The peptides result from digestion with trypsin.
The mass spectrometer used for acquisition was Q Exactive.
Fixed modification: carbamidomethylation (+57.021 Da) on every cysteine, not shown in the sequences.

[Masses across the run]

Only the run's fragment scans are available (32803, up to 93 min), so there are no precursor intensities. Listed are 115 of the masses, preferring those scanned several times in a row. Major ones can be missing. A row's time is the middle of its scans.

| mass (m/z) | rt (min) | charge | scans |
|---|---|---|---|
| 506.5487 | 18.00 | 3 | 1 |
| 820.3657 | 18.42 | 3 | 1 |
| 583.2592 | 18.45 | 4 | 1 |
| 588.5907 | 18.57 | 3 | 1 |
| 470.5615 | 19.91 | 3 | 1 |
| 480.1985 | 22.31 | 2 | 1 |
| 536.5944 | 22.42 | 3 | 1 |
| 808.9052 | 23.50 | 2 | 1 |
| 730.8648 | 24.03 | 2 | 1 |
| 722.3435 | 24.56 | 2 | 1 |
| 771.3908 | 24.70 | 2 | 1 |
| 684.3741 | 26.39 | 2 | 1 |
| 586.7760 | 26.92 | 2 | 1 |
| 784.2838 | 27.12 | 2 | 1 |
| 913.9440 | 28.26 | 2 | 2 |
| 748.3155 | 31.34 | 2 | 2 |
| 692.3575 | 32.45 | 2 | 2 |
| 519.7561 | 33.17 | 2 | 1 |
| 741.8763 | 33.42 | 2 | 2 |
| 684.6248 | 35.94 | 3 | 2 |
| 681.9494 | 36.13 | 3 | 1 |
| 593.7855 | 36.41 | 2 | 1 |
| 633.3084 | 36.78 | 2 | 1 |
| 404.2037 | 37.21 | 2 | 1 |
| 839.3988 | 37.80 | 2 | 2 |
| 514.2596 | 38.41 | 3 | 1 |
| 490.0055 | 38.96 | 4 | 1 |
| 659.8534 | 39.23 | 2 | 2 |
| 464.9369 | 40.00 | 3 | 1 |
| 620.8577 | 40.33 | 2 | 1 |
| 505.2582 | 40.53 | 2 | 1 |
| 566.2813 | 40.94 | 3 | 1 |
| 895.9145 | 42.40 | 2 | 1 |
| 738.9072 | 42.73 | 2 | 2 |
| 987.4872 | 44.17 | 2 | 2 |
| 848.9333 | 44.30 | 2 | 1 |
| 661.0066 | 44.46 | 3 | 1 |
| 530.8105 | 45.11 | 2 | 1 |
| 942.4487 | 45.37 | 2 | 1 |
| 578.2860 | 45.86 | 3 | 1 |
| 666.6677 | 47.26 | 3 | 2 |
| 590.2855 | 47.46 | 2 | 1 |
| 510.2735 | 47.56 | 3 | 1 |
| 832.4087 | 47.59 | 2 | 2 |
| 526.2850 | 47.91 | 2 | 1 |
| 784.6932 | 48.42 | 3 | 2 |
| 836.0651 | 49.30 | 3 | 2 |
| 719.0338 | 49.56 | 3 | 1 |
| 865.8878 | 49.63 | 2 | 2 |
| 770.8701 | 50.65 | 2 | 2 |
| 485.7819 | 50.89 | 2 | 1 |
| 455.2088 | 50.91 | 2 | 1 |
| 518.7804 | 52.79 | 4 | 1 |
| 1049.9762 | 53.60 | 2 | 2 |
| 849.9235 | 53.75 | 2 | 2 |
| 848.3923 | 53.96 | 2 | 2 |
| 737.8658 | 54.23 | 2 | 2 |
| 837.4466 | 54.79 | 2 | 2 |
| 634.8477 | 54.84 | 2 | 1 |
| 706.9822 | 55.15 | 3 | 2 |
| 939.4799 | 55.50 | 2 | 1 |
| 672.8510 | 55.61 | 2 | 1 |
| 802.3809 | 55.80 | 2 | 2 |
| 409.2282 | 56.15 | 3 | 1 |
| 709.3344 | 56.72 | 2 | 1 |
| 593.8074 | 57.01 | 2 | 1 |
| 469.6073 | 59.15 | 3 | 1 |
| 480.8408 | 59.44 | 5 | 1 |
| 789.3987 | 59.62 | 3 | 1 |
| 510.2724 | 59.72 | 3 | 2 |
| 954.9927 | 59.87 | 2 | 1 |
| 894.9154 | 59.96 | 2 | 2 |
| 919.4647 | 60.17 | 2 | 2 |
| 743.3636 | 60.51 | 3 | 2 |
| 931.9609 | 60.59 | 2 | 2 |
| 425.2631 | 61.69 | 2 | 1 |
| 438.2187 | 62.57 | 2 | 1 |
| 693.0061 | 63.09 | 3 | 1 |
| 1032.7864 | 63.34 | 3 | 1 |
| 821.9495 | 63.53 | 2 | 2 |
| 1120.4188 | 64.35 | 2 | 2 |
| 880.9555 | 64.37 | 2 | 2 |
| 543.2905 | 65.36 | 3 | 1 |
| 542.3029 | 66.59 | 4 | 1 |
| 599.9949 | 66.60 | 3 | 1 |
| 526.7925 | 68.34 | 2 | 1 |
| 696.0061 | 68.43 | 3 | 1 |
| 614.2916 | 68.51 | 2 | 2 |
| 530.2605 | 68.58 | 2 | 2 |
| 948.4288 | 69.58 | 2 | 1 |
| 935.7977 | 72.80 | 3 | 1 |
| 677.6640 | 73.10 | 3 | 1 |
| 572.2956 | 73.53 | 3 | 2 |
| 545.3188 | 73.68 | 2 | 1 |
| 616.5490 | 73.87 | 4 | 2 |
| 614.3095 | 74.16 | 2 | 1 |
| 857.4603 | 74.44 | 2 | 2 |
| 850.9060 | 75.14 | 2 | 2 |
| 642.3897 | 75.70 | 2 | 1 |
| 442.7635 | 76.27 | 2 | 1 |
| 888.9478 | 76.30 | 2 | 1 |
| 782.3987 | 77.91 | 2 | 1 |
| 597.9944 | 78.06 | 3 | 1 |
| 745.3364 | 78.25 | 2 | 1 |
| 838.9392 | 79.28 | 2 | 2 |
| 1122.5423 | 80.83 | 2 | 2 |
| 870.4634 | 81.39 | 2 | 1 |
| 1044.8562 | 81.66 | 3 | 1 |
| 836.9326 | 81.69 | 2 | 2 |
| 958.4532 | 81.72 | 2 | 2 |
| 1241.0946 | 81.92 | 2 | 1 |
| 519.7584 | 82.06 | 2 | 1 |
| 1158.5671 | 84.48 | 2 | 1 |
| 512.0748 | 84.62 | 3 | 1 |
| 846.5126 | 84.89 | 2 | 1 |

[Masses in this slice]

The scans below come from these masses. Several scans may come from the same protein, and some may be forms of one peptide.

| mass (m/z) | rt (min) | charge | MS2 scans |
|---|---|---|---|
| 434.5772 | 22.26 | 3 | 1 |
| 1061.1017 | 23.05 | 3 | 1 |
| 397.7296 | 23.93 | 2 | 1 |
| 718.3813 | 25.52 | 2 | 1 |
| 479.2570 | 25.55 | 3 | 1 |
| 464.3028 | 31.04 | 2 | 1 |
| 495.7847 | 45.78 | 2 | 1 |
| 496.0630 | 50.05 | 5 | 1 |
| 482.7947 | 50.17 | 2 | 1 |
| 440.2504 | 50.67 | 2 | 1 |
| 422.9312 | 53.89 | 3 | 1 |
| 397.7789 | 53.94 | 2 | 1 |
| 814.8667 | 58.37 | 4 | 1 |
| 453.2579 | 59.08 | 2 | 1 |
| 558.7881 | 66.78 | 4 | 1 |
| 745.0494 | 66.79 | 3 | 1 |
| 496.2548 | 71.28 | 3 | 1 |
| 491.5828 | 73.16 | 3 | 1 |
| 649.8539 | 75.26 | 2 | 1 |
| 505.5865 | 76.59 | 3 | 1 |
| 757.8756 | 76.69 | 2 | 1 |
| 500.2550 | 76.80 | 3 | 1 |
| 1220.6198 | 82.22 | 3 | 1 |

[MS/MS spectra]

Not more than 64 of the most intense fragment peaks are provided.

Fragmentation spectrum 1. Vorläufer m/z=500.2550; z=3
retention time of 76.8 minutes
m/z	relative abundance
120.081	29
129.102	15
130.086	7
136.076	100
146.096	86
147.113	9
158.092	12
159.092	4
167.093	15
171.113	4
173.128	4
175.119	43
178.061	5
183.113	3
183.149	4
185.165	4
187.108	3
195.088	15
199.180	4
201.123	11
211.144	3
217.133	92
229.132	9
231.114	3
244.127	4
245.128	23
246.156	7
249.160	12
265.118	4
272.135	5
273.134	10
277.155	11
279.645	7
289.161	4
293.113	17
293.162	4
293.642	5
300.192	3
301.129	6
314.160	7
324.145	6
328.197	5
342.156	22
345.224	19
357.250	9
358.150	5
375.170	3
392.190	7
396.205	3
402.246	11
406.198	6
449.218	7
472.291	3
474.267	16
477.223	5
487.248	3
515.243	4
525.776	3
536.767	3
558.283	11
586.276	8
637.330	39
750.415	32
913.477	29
Top hit: [Delta:H(2)C(2)]-AFFGHYLYEVAR
Estimated confidence: 90%
Could also be: -
Peak assignments:
175.12: y1 +R
246.16: y2 +A
345.22: y3 +V
474.27: y4 +E
637.33: y5 +Y
750.42: y6 +L
913.48: y7 +Y
525.78: y8^2 +H
245.13: b2 +[Delta:H(2)C(2)]-AF
449.22: b4 +FG
586.28: b5 +H
293.64: b5^2
375.17: b6^2 +Y
158.09: y1-NH3
229.13: y2-NH3
328.20: y3-NH3
217.13: a2
558.28: a5
167.09: GH-CO internal
171.11: VA internal
195.09: GH internal
249.16: YL-CO internal
265.12: YE-CO internal
273.13: HY-CO internal
277.16: YL internal
293.11: YE internal
301.13: HY internal
342.16: FGH internal
358.15: GHY internal
406.20: LYE internal
120.08: immonium F
136.08: immonium Y

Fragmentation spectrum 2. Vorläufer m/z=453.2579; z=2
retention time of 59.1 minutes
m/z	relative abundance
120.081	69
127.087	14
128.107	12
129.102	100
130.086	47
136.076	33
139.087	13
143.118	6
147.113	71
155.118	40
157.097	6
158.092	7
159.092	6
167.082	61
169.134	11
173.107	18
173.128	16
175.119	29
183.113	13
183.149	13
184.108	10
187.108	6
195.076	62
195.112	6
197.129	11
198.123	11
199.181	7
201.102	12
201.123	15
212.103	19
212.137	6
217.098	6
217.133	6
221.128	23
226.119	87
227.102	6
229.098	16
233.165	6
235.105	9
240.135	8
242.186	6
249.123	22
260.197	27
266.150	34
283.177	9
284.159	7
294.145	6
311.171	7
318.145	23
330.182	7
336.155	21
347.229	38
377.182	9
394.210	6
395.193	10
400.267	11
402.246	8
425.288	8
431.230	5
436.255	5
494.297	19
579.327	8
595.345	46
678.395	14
Top hit: [Delta:H(2)C(2)]-QGVTFSLK
Estimated confidence: 85%
Could also be: something else [15%]
Peak assignments:
147.11: y1 +K
260.20: y2 +L
347.23: y3 +S
494.30: y4 +F
595.35: y5 +T
212.10: b2 +[Delta:H(2)C(2)]-QG
311.17: b3 +V
129.10: y1-H2O
130.09: y1-NH3
242.19: y2-H2O
195.08: b2-NH3
294.15: b3-NH3
394.21: b4-H2O
395.19: b4-NH3
127.09: a1
184.11: a2
283.18: a3
318.15: TFS-H2O internal
336.16: TFS internal
120.08: immonium F

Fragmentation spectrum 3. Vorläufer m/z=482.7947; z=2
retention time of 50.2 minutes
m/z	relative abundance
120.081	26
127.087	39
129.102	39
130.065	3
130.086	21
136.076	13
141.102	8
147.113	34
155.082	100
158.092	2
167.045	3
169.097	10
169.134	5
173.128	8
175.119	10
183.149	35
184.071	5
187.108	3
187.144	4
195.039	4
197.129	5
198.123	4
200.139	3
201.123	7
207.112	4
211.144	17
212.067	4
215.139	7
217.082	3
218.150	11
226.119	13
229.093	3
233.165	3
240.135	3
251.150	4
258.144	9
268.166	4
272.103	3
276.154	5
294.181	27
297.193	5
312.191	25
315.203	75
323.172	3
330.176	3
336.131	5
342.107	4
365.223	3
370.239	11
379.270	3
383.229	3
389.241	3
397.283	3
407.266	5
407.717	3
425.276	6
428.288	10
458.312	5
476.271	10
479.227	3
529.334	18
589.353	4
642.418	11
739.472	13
Top hit: KSSLIAAFK
Estimated confidence: 50%
Could also be: something else [50%]
Peak assignments:
147.11: y1 +K
294.18: y2 +F
365.22: y3 +A
529.33: b5
129.10: y1-H2O
130.09: y1-NH3
198.12: b2-H2O
120.08: immonium F

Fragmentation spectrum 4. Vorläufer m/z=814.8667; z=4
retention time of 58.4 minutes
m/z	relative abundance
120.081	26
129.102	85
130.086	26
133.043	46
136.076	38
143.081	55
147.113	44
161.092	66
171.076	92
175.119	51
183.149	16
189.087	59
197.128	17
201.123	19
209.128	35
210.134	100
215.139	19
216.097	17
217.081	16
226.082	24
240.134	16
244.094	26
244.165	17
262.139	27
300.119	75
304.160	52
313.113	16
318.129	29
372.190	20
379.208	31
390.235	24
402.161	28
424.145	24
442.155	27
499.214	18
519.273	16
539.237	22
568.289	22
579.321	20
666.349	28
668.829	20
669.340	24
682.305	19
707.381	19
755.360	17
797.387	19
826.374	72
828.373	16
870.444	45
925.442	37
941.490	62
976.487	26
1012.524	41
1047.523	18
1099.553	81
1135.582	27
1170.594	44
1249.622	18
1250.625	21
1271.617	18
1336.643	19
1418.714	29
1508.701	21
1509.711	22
Top hit: STELCAGHLAGGTDSCQGDSGGPLVCFEKDK isolated at M+3
Estimated confidence: 90%
Could also be: -
Peak assignments:
147.11: y1 +K
262.14: y2 +D
390.24: y3 +K
519.27: y4 +E
666.35: y5 +F
826.37: y6 +C
925.44: y7 +V
1135.58: y9 +PL
568.29: y9^2
1249.62: y11 +GG
1336.64: y12 +S
668.83: y12^2
1508.70: y14 +GD
189.09: b2 +ST
318.13: b3 +E
129.10: y1-H2O
130.09: y1-NH3
171.08: b2-H2O
300.12: b3-H2O
161.09: a2
216.10: GGT internal
379.21: AGHL internal
120.08: immonium F
133.04: immonium C(cam)
1250.63: y11+i
1509.71: y14+i

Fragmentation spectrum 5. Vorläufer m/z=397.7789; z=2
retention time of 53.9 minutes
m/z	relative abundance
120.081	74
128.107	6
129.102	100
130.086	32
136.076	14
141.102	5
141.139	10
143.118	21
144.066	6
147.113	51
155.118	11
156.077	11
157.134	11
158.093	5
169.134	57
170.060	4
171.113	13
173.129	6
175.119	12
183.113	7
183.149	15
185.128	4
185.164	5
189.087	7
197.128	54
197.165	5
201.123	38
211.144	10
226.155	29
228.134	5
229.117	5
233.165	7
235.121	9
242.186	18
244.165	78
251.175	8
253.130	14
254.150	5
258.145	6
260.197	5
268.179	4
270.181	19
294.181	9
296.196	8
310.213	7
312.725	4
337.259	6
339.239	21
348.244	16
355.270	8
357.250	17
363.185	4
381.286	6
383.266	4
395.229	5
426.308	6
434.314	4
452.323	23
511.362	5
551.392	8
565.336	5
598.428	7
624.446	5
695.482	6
Top hit: VLPKLPK
Estimated confidence: 85%
Could also be: VPLKLPK [15%]
These differ by one swap of neighbours.
Peak assignments (top candidate):
147.11: y1 +K
244.17: y2 +P
357.25: y3 +L
695.48: y6 +LPK
348.24: y6^2
310.21: b3 +VLP
551.39: b5 +KL
129.10: y1-H2O
130.09: y1-NH3
226.16: y2-H2O
339.24: y3-H2O
211.14: b4-NH3^2
185.16: a2
452.32: LPKL internal

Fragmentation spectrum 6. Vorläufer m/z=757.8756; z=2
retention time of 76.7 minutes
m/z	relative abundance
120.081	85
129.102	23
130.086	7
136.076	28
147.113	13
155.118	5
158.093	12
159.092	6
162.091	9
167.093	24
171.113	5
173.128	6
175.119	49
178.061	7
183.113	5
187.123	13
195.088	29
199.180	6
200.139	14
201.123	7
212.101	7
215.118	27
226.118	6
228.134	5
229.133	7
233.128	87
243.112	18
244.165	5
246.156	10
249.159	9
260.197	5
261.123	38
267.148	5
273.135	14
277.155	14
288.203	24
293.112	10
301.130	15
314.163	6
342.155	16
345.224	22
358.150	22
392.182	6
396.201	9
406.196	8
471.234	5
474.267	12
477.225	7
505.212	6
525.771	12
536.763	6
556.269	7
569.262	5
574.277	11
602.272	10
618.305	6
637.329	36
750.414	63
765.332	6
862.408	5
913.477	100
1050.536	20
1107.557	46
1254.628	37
Relative to scan 1, the neutral mass is about 15.99 Da heavier. Shared peaks include that scan's y1, y2, y3, y4, y5, y6, y7 and y8^2. Moved by the same mass: that scan's b2 to 261.12, b5 to 602.27.
Top hit: [Acetyl]-AFFGHYLYEVAR
Estimated confidence: 85%
Could also be: something else [15%]
Peak assignments:
175.12: y1 +R
246.16: y2 +A
345.22: y3 +V
474.27: y4 +E
637.33: y5 +Y
750.41: y6 +L
913.48: y7 +Y
1050.54: y8 +H
525.77: y8^2
1107.56: y9 +G
1254.63: y10 +F
261.12: b2 +[Acetyl]-AF
602.27: b5 +FGH
765.33: b6 +Y
158.09: y1-NH3
229.13: y2-NH3
243.11: b2-H2O
233.13: a2
574.28: a5
167.09: GH-CO internal
171.11: VA internal
195.09: GH internal
249.16: YL-CO internal
273.14: HY-CO internal
277.16: YL internal
293.11: YE internal
301.13: HY internal
342.16: FGH internal
358.15: GHY internal
392.18: YEV internal
406.20: LYE internal
471.23: GHYL internal
569.26: YLYE internal
120.08: immonium F
136.08: immonium Y

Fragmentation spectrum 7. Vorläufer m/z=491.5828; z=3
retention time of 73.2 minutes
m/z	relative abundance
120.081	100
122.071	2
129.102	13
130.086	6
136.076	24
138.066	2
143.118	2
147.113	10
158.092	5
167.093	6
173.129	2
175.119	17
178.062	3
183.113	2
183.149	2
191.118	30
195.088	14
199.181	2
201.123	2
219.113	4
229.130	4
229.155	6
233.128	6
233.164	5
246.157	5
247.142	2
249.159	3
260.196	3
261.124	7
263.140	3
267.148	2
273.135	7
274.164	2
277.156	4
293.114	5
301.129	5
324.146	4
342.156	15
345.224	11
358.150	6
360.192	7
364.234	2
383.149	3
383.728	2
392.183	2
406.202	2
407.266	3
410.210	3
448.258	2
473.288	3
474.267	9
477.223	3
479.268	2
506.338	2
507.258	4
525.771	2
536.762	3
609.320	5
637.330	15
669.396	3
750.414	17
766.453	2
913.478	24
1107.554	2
Compared with scan 1, the neutral mass is about 26.02 Da lighter. Shared peaks include scan 1's y1, y2, y3, y4, y5, y6, y7 and y8^2. Moved by the same mass: that scan's b2 to 219.11.
Top hit: AFFGHYLYEVAR
Estimated confidence: 99%
Could also be: -
Peak assignments:
175.12: y1 +R
246.16: y2 +A
345.22: y3 +V
474.27: y4 +E
637.33: y5 +Y
750.41: y6 +L
913.48: y7 +Y
525.77: y8^2 +H
1107.55: y9 +G
219.11: b2 +AF
158.09: y1-NH3
229.13: y2-NH3
191.12: a2
167.09: GH-CO internal
195.09: GH internal
249.16: YL-CO internal
273.14: HY-CO internal
277.16: YL internal
293.11: YE internal
301.13: HY internal
342.16: FGH internal
358.15: GHY internal
392.18: YEV internal
120.08: immonium F
136.08: immonium Y
Probably mixed in: IIHGMGVPYVFIK/3 at m/z 491.95, with y1 147.11, y2 260.20, b3 364.23, y3 407.27, b6 609.32, y5 669.40, y6 766.45

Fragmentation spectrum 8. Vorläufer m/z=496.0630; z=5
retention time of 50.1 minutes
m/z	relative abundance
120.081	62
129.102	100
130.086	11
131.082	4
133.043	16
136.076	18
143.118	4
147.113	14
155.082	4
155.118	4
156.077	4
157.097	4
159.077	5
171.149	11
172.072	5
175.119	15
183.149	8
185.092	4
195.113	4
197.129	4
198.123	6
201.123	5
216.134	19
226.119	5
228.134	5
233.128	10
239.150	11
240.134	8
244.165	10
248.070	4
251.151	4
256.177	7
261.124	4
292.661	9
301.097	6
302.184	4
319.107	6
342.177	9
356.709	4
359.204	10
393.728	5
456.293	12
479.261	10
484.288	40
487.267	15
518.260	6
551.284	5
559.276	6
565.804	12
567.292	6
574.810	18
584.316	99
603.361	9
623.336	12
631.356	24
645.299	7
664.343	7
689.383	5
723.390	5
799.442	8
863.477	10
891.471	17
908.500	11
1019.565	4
Top hit: VRVEFPYKEPLCSASKPGAPSR isolated at M+1
Estimated confidence: 99%
Could also be: -
Peak assignments:
175.12: y1 +R
359.20: y3 +PS
487.27: y5 +GA
584.32: y6 +P
292.66: y6^2
356.71: y7^2 +K
799.44: y8 +S
479.26: y10^2 +SA
559.28: y11^2 +C
664.34: y13^2 +PL
256.18: b2 +VR
484.29: b4 +VE
631.36: b5 +F
891.47: b7 +PY
1019.57: b8 +K
574.81: b9^2 +E
623.34: b10^2 +P
342.18: y3-NH3
567.29: y6-NH3
239.15: b2-NH3
120.08: b2-NH3^2
565.80: b9-H2O^2
456.29: a4
603.36: a5
863.48: a7
131.08: SA-CO internal
155.08: PG internal
157.10: PS-CO internal
159.08: SA internal
185.09: PS internal
198.12: SK-H2O internal
216.13: SK internal
226.12: PGA internal
233.13: PY-CO internal
248.07: CS internal
261.12: PY internal
301.10: CSA-H2O internal
319.11: CSA internal
518.26: PYKE internal
133.04: immonium C(cam)
136.08: immonium Y

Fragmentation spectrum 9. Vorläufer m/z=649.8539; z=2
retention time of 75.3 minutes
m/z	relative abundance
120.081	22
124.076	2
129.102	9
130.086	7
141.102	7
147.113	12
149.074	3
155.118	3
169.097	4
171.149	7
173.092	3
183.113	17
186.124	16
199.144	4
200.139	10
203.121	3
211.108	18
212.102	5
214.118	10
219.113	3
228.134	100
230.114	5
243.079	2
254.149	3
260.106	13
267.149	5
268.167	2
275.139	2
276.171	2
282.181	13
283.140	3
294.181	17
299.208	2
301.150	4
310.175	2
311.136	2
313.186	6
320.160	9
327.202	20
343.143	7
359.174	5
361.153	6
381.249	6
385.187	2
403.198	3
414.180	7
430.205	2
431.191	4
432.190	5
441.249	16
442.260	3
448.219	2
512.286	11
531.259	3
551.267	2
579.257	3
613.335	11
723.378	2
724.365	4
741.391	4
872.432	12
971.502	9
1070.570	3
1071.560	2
Top hit: INVVMQTAFFK isolated at M+1
Estimated confidence: 90%
Could also be: -
Source protein: Pyruvate ferredoxin/flavodoxin oxidoreductase family protein (TDE_0665, Q73PY0)
Peak assignments:
147.11: y1 +K
294.18: y2 +F
441.25: y3 +F
512.29: y4 +A
613.34: y5 +T
741.39: y6 +Q
872.43: y7 +M
971.50: y8 +V
1070.57: y9 +V
228.13: b2 +IN
327.20: b3 +V
129.10: y1-H2O
130.09: y1-NH3
276.17: y2-H2O
723.38: y6-H2O
724.37: y6-NH3
211.11: b2-NH3
310.18: b3-NH3
200.14: a2
299.21: a3
171.15: VV-CO internal
173.09: TA internal
186.12: NV-CO internal
199.14: VV internal
212.10: QT-H2O internal
214.12: NV internal
219.11: AF internal
230.11: QT internal
260.11: MQ internal
283.14: QTA-H2O internal
301.15: QTA internal
313.19: NVV internal
320.16: TAF internal
343.14: MQT-H2O internal
359.17: VMQ internal
361.15: MQT internal
432.19: MQTA internal
448.22: QTAF internal
120.08: immonium F

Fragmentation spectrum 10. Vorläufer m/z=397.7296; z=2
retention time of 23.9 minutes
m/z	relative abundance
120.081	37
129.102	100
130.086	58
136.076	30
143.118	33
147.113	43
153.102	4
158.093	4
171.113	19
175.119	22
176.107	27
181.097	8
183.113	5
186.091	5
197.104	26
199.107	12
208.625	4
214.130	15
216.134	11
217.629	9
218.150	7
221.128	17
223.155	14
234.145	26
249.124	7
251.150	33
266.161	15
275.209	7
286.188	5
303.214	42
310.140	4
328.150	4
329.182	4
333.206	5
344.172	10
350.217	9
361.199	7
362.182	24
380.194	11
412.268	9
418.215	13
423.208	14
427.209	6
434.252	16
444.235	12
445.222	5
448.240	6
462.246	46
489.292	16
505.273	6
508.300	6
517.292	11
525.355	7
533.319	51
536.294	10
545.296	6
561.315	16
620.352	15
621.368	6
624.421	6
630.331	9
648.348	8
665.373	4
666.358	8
Top hit: unassigned

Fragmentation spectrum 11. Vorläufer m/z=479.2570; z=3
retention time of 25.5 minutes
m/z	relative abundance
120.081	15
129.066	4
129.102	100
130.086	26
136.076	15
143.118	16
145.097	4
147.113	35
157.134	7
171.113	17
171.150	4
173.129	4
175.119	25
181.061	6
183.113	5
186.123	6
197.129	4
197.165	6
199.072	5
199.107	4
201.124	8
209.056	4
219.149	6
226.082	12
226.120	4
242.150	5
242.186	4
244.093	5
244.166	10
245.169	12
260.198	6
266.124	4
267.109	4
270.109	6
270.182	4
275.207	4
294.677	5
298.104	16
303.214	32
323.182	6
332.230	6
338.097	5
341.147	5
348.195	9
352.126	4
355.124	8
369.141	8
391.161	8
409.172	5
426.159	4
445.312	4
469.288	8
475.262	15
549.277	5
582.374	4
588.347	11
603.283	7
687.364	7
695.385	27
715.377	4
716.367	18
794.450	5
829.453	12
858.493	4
Top hit: ENEVAVVPEHGKK
Estimated confidence: 99%
Could also be: -
Peak assignments:
147.11: y1 +K
275.21: y2 +K
332.23: y3 +G
469.29: y4 +H
695.39: y6 +PE
348.20: y6^2
794.45: y7 +V
244.09: b2 +EN
129.10: y1-H2O
130.09: y1-NH3
226.08: b2-H2O
355.12: b3-H2O
270.18: VAV internal
323.18: HGK internal
549.28: PEHGK internal

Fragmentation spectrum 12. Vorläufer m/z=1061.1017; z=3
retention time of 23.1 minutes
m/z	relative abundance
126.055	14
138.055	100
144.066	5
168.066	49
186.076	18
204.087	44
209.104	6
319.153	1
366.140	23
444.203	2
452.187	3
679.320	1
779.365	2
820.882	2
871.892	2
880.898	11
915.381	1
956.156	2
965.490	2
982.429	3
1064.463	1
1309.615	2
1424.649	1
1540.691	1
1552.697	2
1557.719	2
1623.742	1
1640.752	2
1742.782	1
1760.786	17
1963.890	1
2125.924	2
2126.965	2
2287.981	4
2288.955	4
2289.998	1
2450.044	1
Top hit: HAQDAGVVCTN[Glycan:HexNAc4Hex5]ETR isolated at M+1
Estimated confidence: 90%
Could also be: -
Peak assignments:
209.10: b2 +HA
452.19: b4 +QD
679.32: b7 +AGV
319.15: b3-H2O
138.06: HexNAc fragment
144.07: HexNAc fragment
168.07: HexNAc-2H2O
186.08: HexNAc-H2O
204.09: HexNAc
366.14: HexHexNAc
779.37: Y0^2
880.90: Y1^2
982.43: Y2^2
1557.72: Y0
1760.79: Y1
1963.89: Y2
2125.92: Y3
2287.98: Y4
2450.04: Y5

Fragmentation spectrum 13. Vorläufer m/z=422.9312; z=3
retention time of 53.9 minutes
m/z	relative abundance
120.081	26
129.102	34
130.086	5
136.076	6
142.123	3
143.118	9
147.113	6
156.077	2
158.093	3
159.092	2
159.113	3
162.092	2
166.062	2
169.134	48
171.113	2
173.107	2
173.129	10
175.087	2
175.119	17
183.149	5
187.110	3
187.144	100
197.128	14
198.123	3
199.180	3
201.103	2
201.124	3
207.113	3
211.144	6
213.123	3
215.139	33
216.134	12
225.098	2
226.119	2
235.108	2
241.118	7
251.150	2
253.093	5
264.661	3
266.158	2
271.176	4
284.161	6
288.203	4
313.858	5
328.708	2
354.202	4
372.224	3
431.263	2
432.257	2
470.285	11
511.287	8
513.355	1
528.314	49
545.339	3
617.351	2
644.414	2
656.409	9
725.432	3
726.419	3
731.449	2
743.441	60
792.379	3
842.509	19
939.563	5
Top hit: TLLPVSKPE[Methyl]IR
Estimated confidence: 90%
Could also be: -
Peak assignments:
175.12: y1 +R
288.20: y2 +I
431.26: y3 +E[Methyl]
216.13: y3^2
528.31: y4 +P
264.66: y4^2
656.41: y5 +K
328.71: y5^2
743.44: y6 +S
372.22: y6^2
842.51: y7 +V
939.56: y8 +P
470.29: y8^2
313.86: y8^3
215.14: b2 +TL
158.09: y1-NH3
271.18: y2-NH3
511.29: y4-NH3
725.43: y6-H2O
726.42: y6-NH3
197.13: b2-H2O
187.14: a2
159.11: VS-CO internal
183.15: LP-CO internal
187.11: VS internal
211.14: LP internal
213.12: PE[Methyl]-CO internal
241.12: PE[Methyl] internal
284.16: PVS internal
354.20: PE[Methyl]I internal

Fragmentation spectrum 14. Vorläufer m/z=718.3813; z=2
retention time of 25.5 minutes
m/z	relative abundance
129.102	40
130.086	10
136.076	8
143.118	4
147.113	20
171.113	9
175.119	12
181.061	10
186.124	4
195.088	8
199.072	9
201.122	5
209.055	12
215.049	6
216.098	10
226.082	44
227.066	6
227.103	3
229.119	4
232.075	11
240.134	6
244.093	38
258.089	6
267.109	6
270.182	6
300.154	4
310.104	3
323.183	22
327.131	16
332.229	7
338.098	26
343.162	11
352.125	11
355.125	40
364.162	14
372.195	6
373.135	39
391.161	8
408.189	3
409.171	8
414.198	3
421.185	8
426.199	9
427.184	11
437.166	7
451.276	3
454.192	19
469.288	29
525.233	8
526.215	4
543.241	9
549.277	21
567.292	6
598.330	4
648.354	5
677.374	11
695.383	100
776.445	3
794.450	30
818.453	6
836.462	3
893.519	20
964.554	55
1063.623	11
Same neutral mass as scan 11, at another charge and at about the same time. The peaks in common include that scan's b2, y1, y3, y4, y6 and y7.
Top hit: ENEVAVVPEHGKK
Estimated confidence: 99%
Could also be: -
Peak assignments:
147.11: y1 +K
332.23: y3 +GK
469.29: y4 +H
598.33: y5 +E
695.38: y6 +P
794.45: y7 +V
893.52: y8 +V
964.55: y9 +A
1063.62: y10 +V
244.09: b2 +EN
373.14: b3 +E
543.24: b5 +VA
129.10: y1-H2O
130.09: y1-NH3
451.28: y4-H2O
677.37: y6-H2O
776.45: y7-H2O
226.08: b2-H2O
227.07: b2-NH3
355.13: b3-H2O
454.19: b4-H2O
525.23: b5-H2O
526.22: b5-NH3
216.10: a2
143.12: VA-CO internal
171.11: VA internal
186.12: GK internal
195.09: HG internal
201.12: EV-CO internal
227.10: PE internal
229.12: EV internal
267.11: EH internal
270.18: VAV internal
300.15: EVA internal
323.18: HGK internal
343.16: NEV internal
364.16: PEH internal
414.20: NEVA internal
421.19: PEHG internal
549.28: PEHGK internal

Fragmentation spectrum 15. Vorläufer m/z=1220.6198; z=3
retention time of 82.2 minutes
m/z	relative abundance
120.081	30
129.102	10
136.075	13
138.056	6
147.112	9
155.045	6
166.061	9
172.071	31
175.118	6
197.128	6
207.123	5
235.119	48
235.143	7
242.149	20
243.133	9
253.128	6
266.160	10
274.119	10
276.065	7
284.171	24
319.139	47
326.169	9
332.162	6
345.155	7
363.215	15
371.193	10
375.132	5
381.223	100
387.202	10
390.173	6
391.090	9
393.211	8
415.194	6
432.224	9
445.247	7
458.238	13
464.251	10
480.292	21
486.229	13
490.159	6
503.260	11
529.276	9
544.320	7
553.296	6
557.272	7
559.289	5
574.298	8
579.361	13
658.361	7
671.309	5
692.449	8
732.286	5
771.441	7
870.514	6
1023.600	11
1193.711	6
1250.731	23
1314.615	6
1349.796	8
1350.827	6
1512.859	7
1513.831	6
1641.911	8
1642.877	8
Top hit: GNFLAANDQELDCDVLQLEYVGGISMLIVVPHK isolated at M+2
Estimated confidence: 95%
Could also be: -
Peak assignments:
147.11: y1 +K
284.17: y2 +H
381.22: y3 +P
480.29: y4 +V
579.36: y5 +V
692.45: y6 +I
1023.60: y9 +SML
1193.71: y11 +GI
1250.73: y12 +G
1349.80: y13 +V
1512.86: y14 +Y
1641.91: y15 +E
172.07: b2 +GN
319.14: b3 +F
432.22: b4 +L
503.26: b5 +A
574.30: b6 +A
129.10: y1-H2O
266.16: y2-H2O
363.22: y3-H2O
155.05: b2-NH3
415.19: b4-NH3
486.23: b5-NH3
557.27: b6-NH3
671.31: b7-NH3
197.13: VP internal
207.12: PH-CO internal
235.12: PH internal
242.15: LQ internal
243.13: EL internal
276.07: DC internal
332.16: ISM internal
371.19: QEL internal
375.13: CDV internal
391.09: DCD internal
445.25: ISML internal
490.16: DCDV internal
120.08: immonium F
136.08: immonium Y

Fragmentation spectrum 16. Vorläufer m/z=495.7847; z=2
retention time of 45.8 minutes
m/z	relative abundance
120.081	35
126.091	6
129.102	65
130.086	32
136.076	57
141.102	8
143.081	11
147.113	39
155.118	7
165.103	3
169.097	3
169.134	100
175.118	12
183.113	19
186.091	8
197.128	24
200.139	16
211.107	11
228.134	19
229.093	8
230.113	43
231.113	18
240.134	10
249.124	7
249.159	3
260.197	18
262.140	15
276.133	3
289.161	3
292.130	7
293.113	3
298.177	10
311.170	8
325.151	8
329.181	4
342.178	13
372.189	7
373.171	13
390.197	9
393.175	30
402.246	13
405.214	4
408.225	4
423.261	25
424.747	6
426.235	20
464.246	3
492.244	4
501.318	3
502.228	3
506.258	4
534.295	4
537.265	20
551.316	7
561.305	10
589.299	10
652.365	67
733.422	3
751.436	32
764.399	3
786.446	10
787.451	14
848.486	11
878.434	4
Top hit: AAPVTQYLK
Estimated confidence: 99%
Could also be: -
Peak assignments:
147.11: y1 +K
260.20: y2 +L
423.26: y3 +Y
551.32: y4 +Q
652.37: y5 +T
751.44: y6 +V
848.49: y7 +P
424.75: y7^2
143.08: b2 +AA
240.13: b3 +P
129.10: y1-H2O
130.09: y1-NH3
534.30: y4-NH3
733.42: y6-H2O
298.18: PVT internal
311.17: VTQ-H2O internal
329.18: VTQ internal
393.18: TQY internal
405.21: QYL internal
426.24: PVTQ internal
492.24: VTQY internal
506.26: TQYL internal
589.30: PVTQY internal
136.08: immonium Y
Probably mixed in: LNNLFQDK/2 at m/z 496.26, with b2 228.13, y2 262.14, b3 342.18, y3 390.20, y4 537.27, y7 878.43

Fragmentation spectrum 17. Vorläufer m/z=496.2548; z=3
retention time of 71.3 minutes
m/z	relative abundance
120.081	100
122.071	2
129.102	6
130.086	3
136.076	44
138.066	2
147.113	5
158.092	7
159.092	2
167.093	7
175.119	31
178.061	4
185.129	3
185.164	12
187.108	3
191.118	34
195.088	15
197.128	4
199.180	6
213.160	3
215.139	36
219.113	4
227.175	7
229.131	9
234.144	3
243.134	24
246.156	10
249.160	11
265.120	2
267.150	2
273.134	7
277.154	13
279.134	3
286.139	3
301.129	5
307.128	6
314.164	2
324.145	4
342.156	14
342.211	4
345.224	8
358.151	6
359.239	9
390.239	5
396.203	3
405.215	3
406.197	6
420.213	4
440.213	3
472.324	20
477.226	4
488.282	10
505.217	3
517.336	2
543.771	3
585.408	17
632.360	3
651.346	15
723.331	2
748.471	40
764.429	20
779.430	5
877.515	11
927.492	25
Against scan 7, the neutral mass is about 14.02 Da heavier. Shared peaks include scan 7's b2, y1, y2 and y3. Moved by the same mass: scan 7's y4 to 488.28, y5 to 651.35, y6 to 764.43, y7 to 927.49.
Top hit: AFFGHYLYE[Methyl]VAR
Estimated confidence: 85%
Could also be: something else [15%]
Peak assignments:
175.12: y1 +R
246.16: y2 +A
345.22: y3 +V
488.28: y4 +E[Methyl]
651.35: y5 +Y
764.43: y6 +L
927.49: y7 +Y
219.11: b2 +AF
723.33: b6
158.09: y1-NH3
229.13: y2-NH3
191.12: a2
167.09: GH-CO internal
195.09: GH internal
215.14: E[Methyl]V-CO internal
243.13: E[Methyl]V internal
249.16: YL-CO internal
273.13: HY-CO internal
277.15: YL internal
279.13: YE[Methyl]-CO internal
301.13: HY internal
307.13: YE[Methyl] internal
342.16: FGH internal
358.15: GHY internal
406.20: YE[Methyl]V internal
420.21: LYE[Methyl] internal
505.22: FGHY internal
120.08: immonium F
136.08: immonium Y

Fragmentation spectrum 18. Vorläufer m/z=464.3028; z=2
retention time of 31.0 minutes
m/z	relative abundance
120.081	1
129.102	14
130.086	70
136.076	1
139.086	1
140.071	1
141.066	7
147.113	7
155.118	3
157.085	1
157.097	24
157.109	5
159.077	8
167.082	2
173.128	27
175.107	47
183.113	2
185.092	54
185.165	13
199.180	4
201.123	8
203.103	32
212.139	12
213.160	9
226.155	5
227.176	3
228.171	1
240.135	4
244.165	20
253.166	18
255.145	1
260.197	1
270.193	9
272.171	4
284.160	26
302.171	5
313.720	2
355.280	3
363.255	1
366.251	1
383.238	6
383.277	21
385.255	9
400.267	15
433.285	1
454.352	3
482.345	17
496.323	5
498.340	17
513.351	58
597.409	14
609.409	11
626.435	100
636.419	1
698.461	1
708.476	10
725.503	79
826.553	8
Top hit: TTVLIRPK
Estimated confidence: 99%
Could also be: -
Peak assignments:
147.11: y1 +K
244.17: y2 +P
400.27: y3 +R
513.35: y4 +I
626.44: y5 +L
313.72: y5^2
725.50: y6 +V
363.26: y6^2
826.55: y7 +T
203.10: b2 +TT
302.17: b3 +V
129.10: y1-H2O
130.09: y1-NH3
226.16: y2-H2O
383.24: y3-NH3
496.32: y4-NH3
609.41: y5-NH3
708.48: y6-NH3
185.09: b2-H2O
284.16: b3-H2O
175.11: a2
173.13: TV-CO internal
183.11: TV-H2O internal
185.17: VL-CO internal
199.18: LI-CO internal
201.12: TV internal
213.16: VL internal
227.18: LI internal
270.19: IR internal
383.28: LIR internal
482.35: VLIR internal

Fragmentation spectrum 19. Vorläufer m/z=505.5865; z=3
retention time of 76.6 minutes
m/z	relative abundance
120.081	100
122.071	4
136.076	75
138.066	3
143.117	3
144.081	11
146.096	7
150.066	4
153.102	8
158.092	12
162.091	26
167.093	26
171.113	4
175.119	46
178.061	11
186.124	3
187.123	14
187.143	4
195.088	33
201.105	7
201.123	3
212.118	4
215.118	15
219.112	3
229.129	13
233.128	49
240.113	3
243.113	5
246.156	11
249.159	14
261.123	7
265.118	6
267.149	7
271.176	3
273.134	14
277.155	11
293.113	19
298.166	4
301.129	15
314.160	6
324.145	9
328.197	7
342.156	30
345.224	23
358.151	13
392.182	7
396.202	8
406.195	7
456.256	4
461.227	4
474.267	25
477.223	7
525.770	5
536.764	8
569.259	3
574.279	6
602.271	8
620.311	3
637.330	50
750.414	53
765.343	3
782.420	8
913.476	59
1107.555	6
The same neutral mass as scan 6, at another charge and at about the same time. Recurring here: that scan's y2, y3, y4, y5, y6, y7, y8^2 and y9.
Top hit: [Acetyl]-AFFGHYLYEVAR
Estimated confidence: 90%
Could also be: -
Peak assignments:
175.12: y1 +R
246.16: y2 +A
345.22: y3 +V
474.27: y4 +E
637.33: y5 +Y
750.41: y6 +L
913.48: y7 +Y
525.77: y8^2 +H
1107.56: y9 +G
261.12: b2 +[Acetyl]-AF
602.27: b5 +FGH
158.09: y1-NH3
229.13: y2-NH3
328.20: y3-NH3
456.26: y4-H2O
243.11: b2-H2O
233.13: a2
574.28: a5
143.12: VA-CO internal
167.09: GH-CO internal
171.11: VA internal
195.09: GH internal
249.16: YL-CO internal
265.12: YE-CO internal
273.13: HY-CO internal
277.16: YL internal
293.11: YE internal
301.13: HY internal
342.16: FGH internal
358.15: GHY internal
392.18: YEV internal
406.20: LYE internal
569.26: YLYE internal
120.08: immonium F
136.08: immonium Y

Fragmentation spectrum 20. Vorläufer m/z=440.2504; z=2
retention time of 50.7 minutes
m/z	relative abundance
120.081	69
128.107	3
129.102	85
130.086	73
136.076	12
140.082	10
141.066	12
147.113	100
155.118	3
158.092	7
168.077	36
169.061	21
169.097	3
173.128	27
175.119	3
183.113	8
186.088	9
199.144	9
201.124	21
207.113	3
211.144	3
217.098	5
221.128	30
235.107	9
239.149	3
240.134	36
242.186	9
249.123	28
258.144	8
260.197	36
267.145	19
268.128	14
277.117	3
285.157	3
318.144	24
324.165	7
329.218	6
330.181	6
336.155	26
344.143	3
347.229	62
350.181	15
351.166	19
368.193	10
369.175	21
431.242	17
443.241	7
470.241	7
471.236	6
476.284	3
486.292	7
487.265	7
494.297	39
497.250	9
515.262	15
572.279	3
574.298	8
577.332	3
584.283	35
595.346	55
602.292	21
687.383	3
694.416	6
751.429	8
Against scan 2, this peptide measures about 26.01 Da lighter. The peaks in common include scan 2's y1, y2, y3, y4 and y5. Shifted by that mass: that scan's b2 to 186.09, b3 to 285.16.
Top hit: QGVTFSLK
Estimated confidence: 99%
Could also be: -
Peak assignments:
147.11: y1 +K
260.20: y2 +L
347.23: y3 +S
494.30: y4 +F
595.35: y5 +T
694.42: y6 +V
751.43: y7 +G
186.09: b2 +QG
285.16: b3 +V
129.10: y1-H2O
130.09: y1-NH3
242.19: y2-H2O
329.22: y3-H2O
476.28: y4-H2O
577.33: y5-H2O
168.08: b2-H2O
169.06: b2-NH3
267.15: b3-H2O
268.13: b3-NH3
368.19: b4-H2O
369.18: b4-NH3
515.26: b5-H2O
602.29: b6-H2O
158.09: a2
431.24: prec-H2O^2
173.13: VT-CO internal
183.11: VT-H2O internal
201.12: VT internal
207.11: FS-CO internal
217.10: FS-H2O internal
221.13: TF-CO internal
235.11: FS internal
240.13: GVT-H2O internal
249.12: TF internal
258.14: GVT internal
318.14: TFS-H2O internal
336.16: TFS internal
120.08: immonium F

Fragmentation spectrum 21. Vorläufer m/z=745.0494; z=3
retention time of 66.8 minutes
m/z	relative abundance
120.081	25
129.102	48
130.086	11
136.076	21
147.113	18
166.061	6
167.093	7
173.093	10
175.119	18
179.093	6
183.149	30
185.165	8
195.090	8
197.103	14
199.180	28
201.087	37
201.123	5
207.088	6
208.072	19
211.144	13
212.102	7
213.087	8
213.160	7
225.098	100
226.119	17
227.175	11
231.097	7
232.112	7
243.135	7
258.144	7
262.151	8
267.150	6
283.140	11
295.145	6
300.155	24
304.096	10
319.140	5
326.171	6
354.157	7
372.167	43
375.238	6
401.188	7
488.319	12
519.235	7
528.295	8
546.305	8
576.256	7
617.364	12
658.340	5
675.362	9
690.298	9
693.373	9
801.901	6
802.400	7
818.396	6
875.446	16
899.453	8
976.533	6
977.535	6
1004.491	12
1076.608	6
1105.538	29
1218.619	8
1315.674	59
Top hit: SHFFGNKVPLTEEEELLSR isolated at M+1
Estimated confidence: 99%
Could also be: -
Peak assignments:
175.12: y1 +R
262.15: y2 +S
375.24: y3 +L
488.32: y4 +L
617.36: y5 +E
875.45: y7 +EE
1004.49: y8 +E
1105.54: y9 +T
1218.62: y10 +L
1315.67: y11 +P
658.34: y11^2
225.10: b2 +SH
372.17: b3 +F
519.24: b4 +F
576.26: b5 +G
690.30: b6 +N
818.40: b7 +K
207.09: b2-H2O
354.16: b3-H2O
401.19: b7-NH3^2
899.45: b8-H2O
197.10: a2
183.15: PL-CO internal
199.18: LL-CO internal
201.12: LS internal
211.14: PL internal
213.09: TE-H2O internal
227.18: LL internal
231.10: TE internal
243.14: EL internal
267.15: FF-CO internal
295.15: FF internal
319.14: FGN internal
120.08: immonium F

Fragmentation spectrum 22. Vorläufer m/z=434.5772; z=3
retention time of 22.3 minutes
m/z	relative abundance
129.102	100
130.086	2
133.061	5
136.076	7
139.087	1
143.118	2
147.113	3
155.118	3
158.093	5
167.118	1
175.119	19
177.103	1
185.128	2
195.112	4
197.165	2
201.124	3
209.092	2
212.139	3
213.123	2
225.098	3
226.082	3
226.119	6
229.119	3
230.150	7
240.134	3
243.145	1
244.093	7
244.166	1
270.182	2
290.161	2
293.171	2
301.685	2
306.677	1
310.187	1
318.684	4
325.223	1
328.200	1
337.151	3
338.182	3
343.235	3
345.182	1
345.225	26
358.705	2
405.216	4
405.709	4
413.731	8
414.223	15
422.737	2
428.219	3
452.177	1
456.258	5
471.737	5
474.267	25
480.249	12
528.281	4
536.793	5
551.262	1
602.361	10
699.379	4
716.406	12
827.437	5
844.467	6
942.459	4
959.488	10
Top hit: TKIDQNKEGLR
Estimated confidence: 99%
Could also be: -
Peak assignments:
175.12: y1 +R
345.23: y3 +GL
474.27: y4 +E
602.36: y5 +K
301.69: y5^2
716.41: y6 +N
358.71: y6^2
844.47: y7 +Q
422.74: y7^2
959.49: y8 +D
480.25: y8^2
536.79: y9^2 +I
230.15: b2 +TK
343.24: b3 +I
158.09: y1-NH3
328.20: y3-NH3
456.26: y4-H2O
293.17: y5-NH3^2
699.38: y6-NH3
827.44: y7-NH3
413.73: y7-H2O^2
414.22: y7-NH3^2
942.46: y8-NH3
471.74: y8-NH3^2
528.28: y9-NH3^2
212.14: b2-H2O
213.12: b2-NH3
325.22: b3-H2O
201.12: ID-CO internal
229.12: ID internal
243.15: NK internal
244.09: DQ internal

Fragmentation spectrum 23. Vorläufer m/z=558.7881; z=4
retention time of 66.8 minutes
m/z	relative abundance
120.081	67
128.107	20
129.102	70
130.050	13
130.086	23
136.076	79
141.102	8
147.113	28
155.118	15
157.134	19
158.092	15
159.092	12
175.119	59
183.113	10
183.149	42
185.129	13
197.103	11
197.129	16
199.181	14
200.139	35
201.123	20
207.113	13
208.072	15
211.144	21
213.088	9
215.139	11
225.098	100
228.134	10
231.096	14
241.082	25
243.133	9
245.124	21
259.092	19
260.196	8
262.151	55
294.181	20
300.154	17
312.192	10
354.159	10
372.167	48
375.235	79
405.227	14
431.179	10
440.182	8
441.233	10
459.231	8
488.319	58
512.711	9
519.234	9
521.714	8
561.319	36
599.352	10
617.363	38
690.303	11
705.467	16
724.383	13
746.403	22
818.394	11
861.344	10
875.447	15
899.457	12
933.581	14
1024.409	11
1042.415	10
Top hit: SHFFGNKVPLTEEEELLSR
Estimated confidence: 99%
Could also be: -
Peak assignments:
175.12: y1 +R
262.15: y2 +S
375.24: y3 +L
488.32: y4 +L
617.36: y5 +E
746.40: y6 +E
875.45: y7 +E
225.10: b2 +SH
372.17: b3 +F
519.23: b4 +F
690.30: b6 +GN
818.39: b7 +K
459.23: b8^2 +V
158.09: y1-NH3
245.12: y2-NH3
599.35: y5-H2O
354.16: b3-H2O
899.46: b8-H2O
197.10: a2
183.11: LS-H2O internal
183.15: PL-CO internal
197.13: VP internal
201.12: LS internal
211.14: PL internal
213.09: TE-H2O internal
215.14: LT internal
231.10: TE internal
241.08: EE-H2O internal
243.13: EL internal
259.09: EE internal
294.18: PLT-H2O internal
312.19: PLT internal
441.23: PLTE internal
120.08: immonium F

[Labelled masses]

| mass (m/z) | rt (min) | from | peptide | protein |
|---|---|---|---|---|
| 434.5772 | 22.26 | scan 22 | TKIDQNKEGLR | - |
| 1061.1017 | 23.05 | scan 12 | HAQDAGVVCTN[Glycan:HexNAc4Hex5]ETR isolated at M+1 | - |
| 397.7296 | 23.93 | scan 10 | unknown | - |
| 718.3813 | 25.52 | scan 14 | ENEVAVVPEHGKK | - |
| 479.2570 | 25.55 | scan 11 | ENEVAVVPEHGKK | - |
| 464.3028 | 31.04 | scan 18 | TTVLIRPK | - |
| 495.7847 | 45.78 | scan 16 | AAPVTQYLK | - |
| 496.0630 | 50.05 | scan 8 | VRVEFPYKEPLCSASKPGAPSR isolated at M+1 | - |
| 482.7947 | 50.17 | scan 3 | KSSLIAAFK (uncertain) | - |
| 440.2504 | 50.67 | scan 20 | QGVTFSLK | - |
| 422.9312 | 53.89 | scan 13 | TLLPVSKPE[Methyl]IR | - |
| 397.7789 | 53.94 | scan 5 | VLPKLPK | - |
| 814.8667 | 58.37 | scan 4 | STELCAGHLAGGTDSCQGDSGGPLVCFEKDK isolated at M+3 | - |
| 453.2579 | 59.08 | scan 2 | [Delta:H(2)C(2)]-QGVTFSLK | - |
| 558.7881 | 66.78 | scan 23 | SHFFGNKVPLTEEEELLSR | - |
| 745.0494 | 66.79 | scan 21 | SHFFGNKVPLTEEEELLSR isolated at M+1 | - |
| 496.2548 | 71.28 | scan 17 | AFFGHYLYE[Methyl]VAR | - |
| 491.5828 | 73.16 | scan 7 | AFFGHYLYEVAR | - |
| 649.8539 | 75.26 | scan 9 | INVVMQTAFFK isolated at M+1 | Pyruvate ferredoxin/flavodoxin oxidoreductase family protein (Q73PY0) |
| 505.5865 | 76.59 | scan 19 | [Acetyl]-AFFGHYLYEVAR | - |
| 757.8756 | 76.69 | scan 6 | [Acetyl]-AFFGHYLYEVAR | - |
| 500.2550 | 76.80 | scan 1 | [Delta:H(2)C(2)]-AFFGHYLYEVAR | - |
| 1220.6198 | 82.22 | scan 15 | GNFLAANDQELDCDVLQLEYVGGISMLIVVPHK isolated at M+2 | - |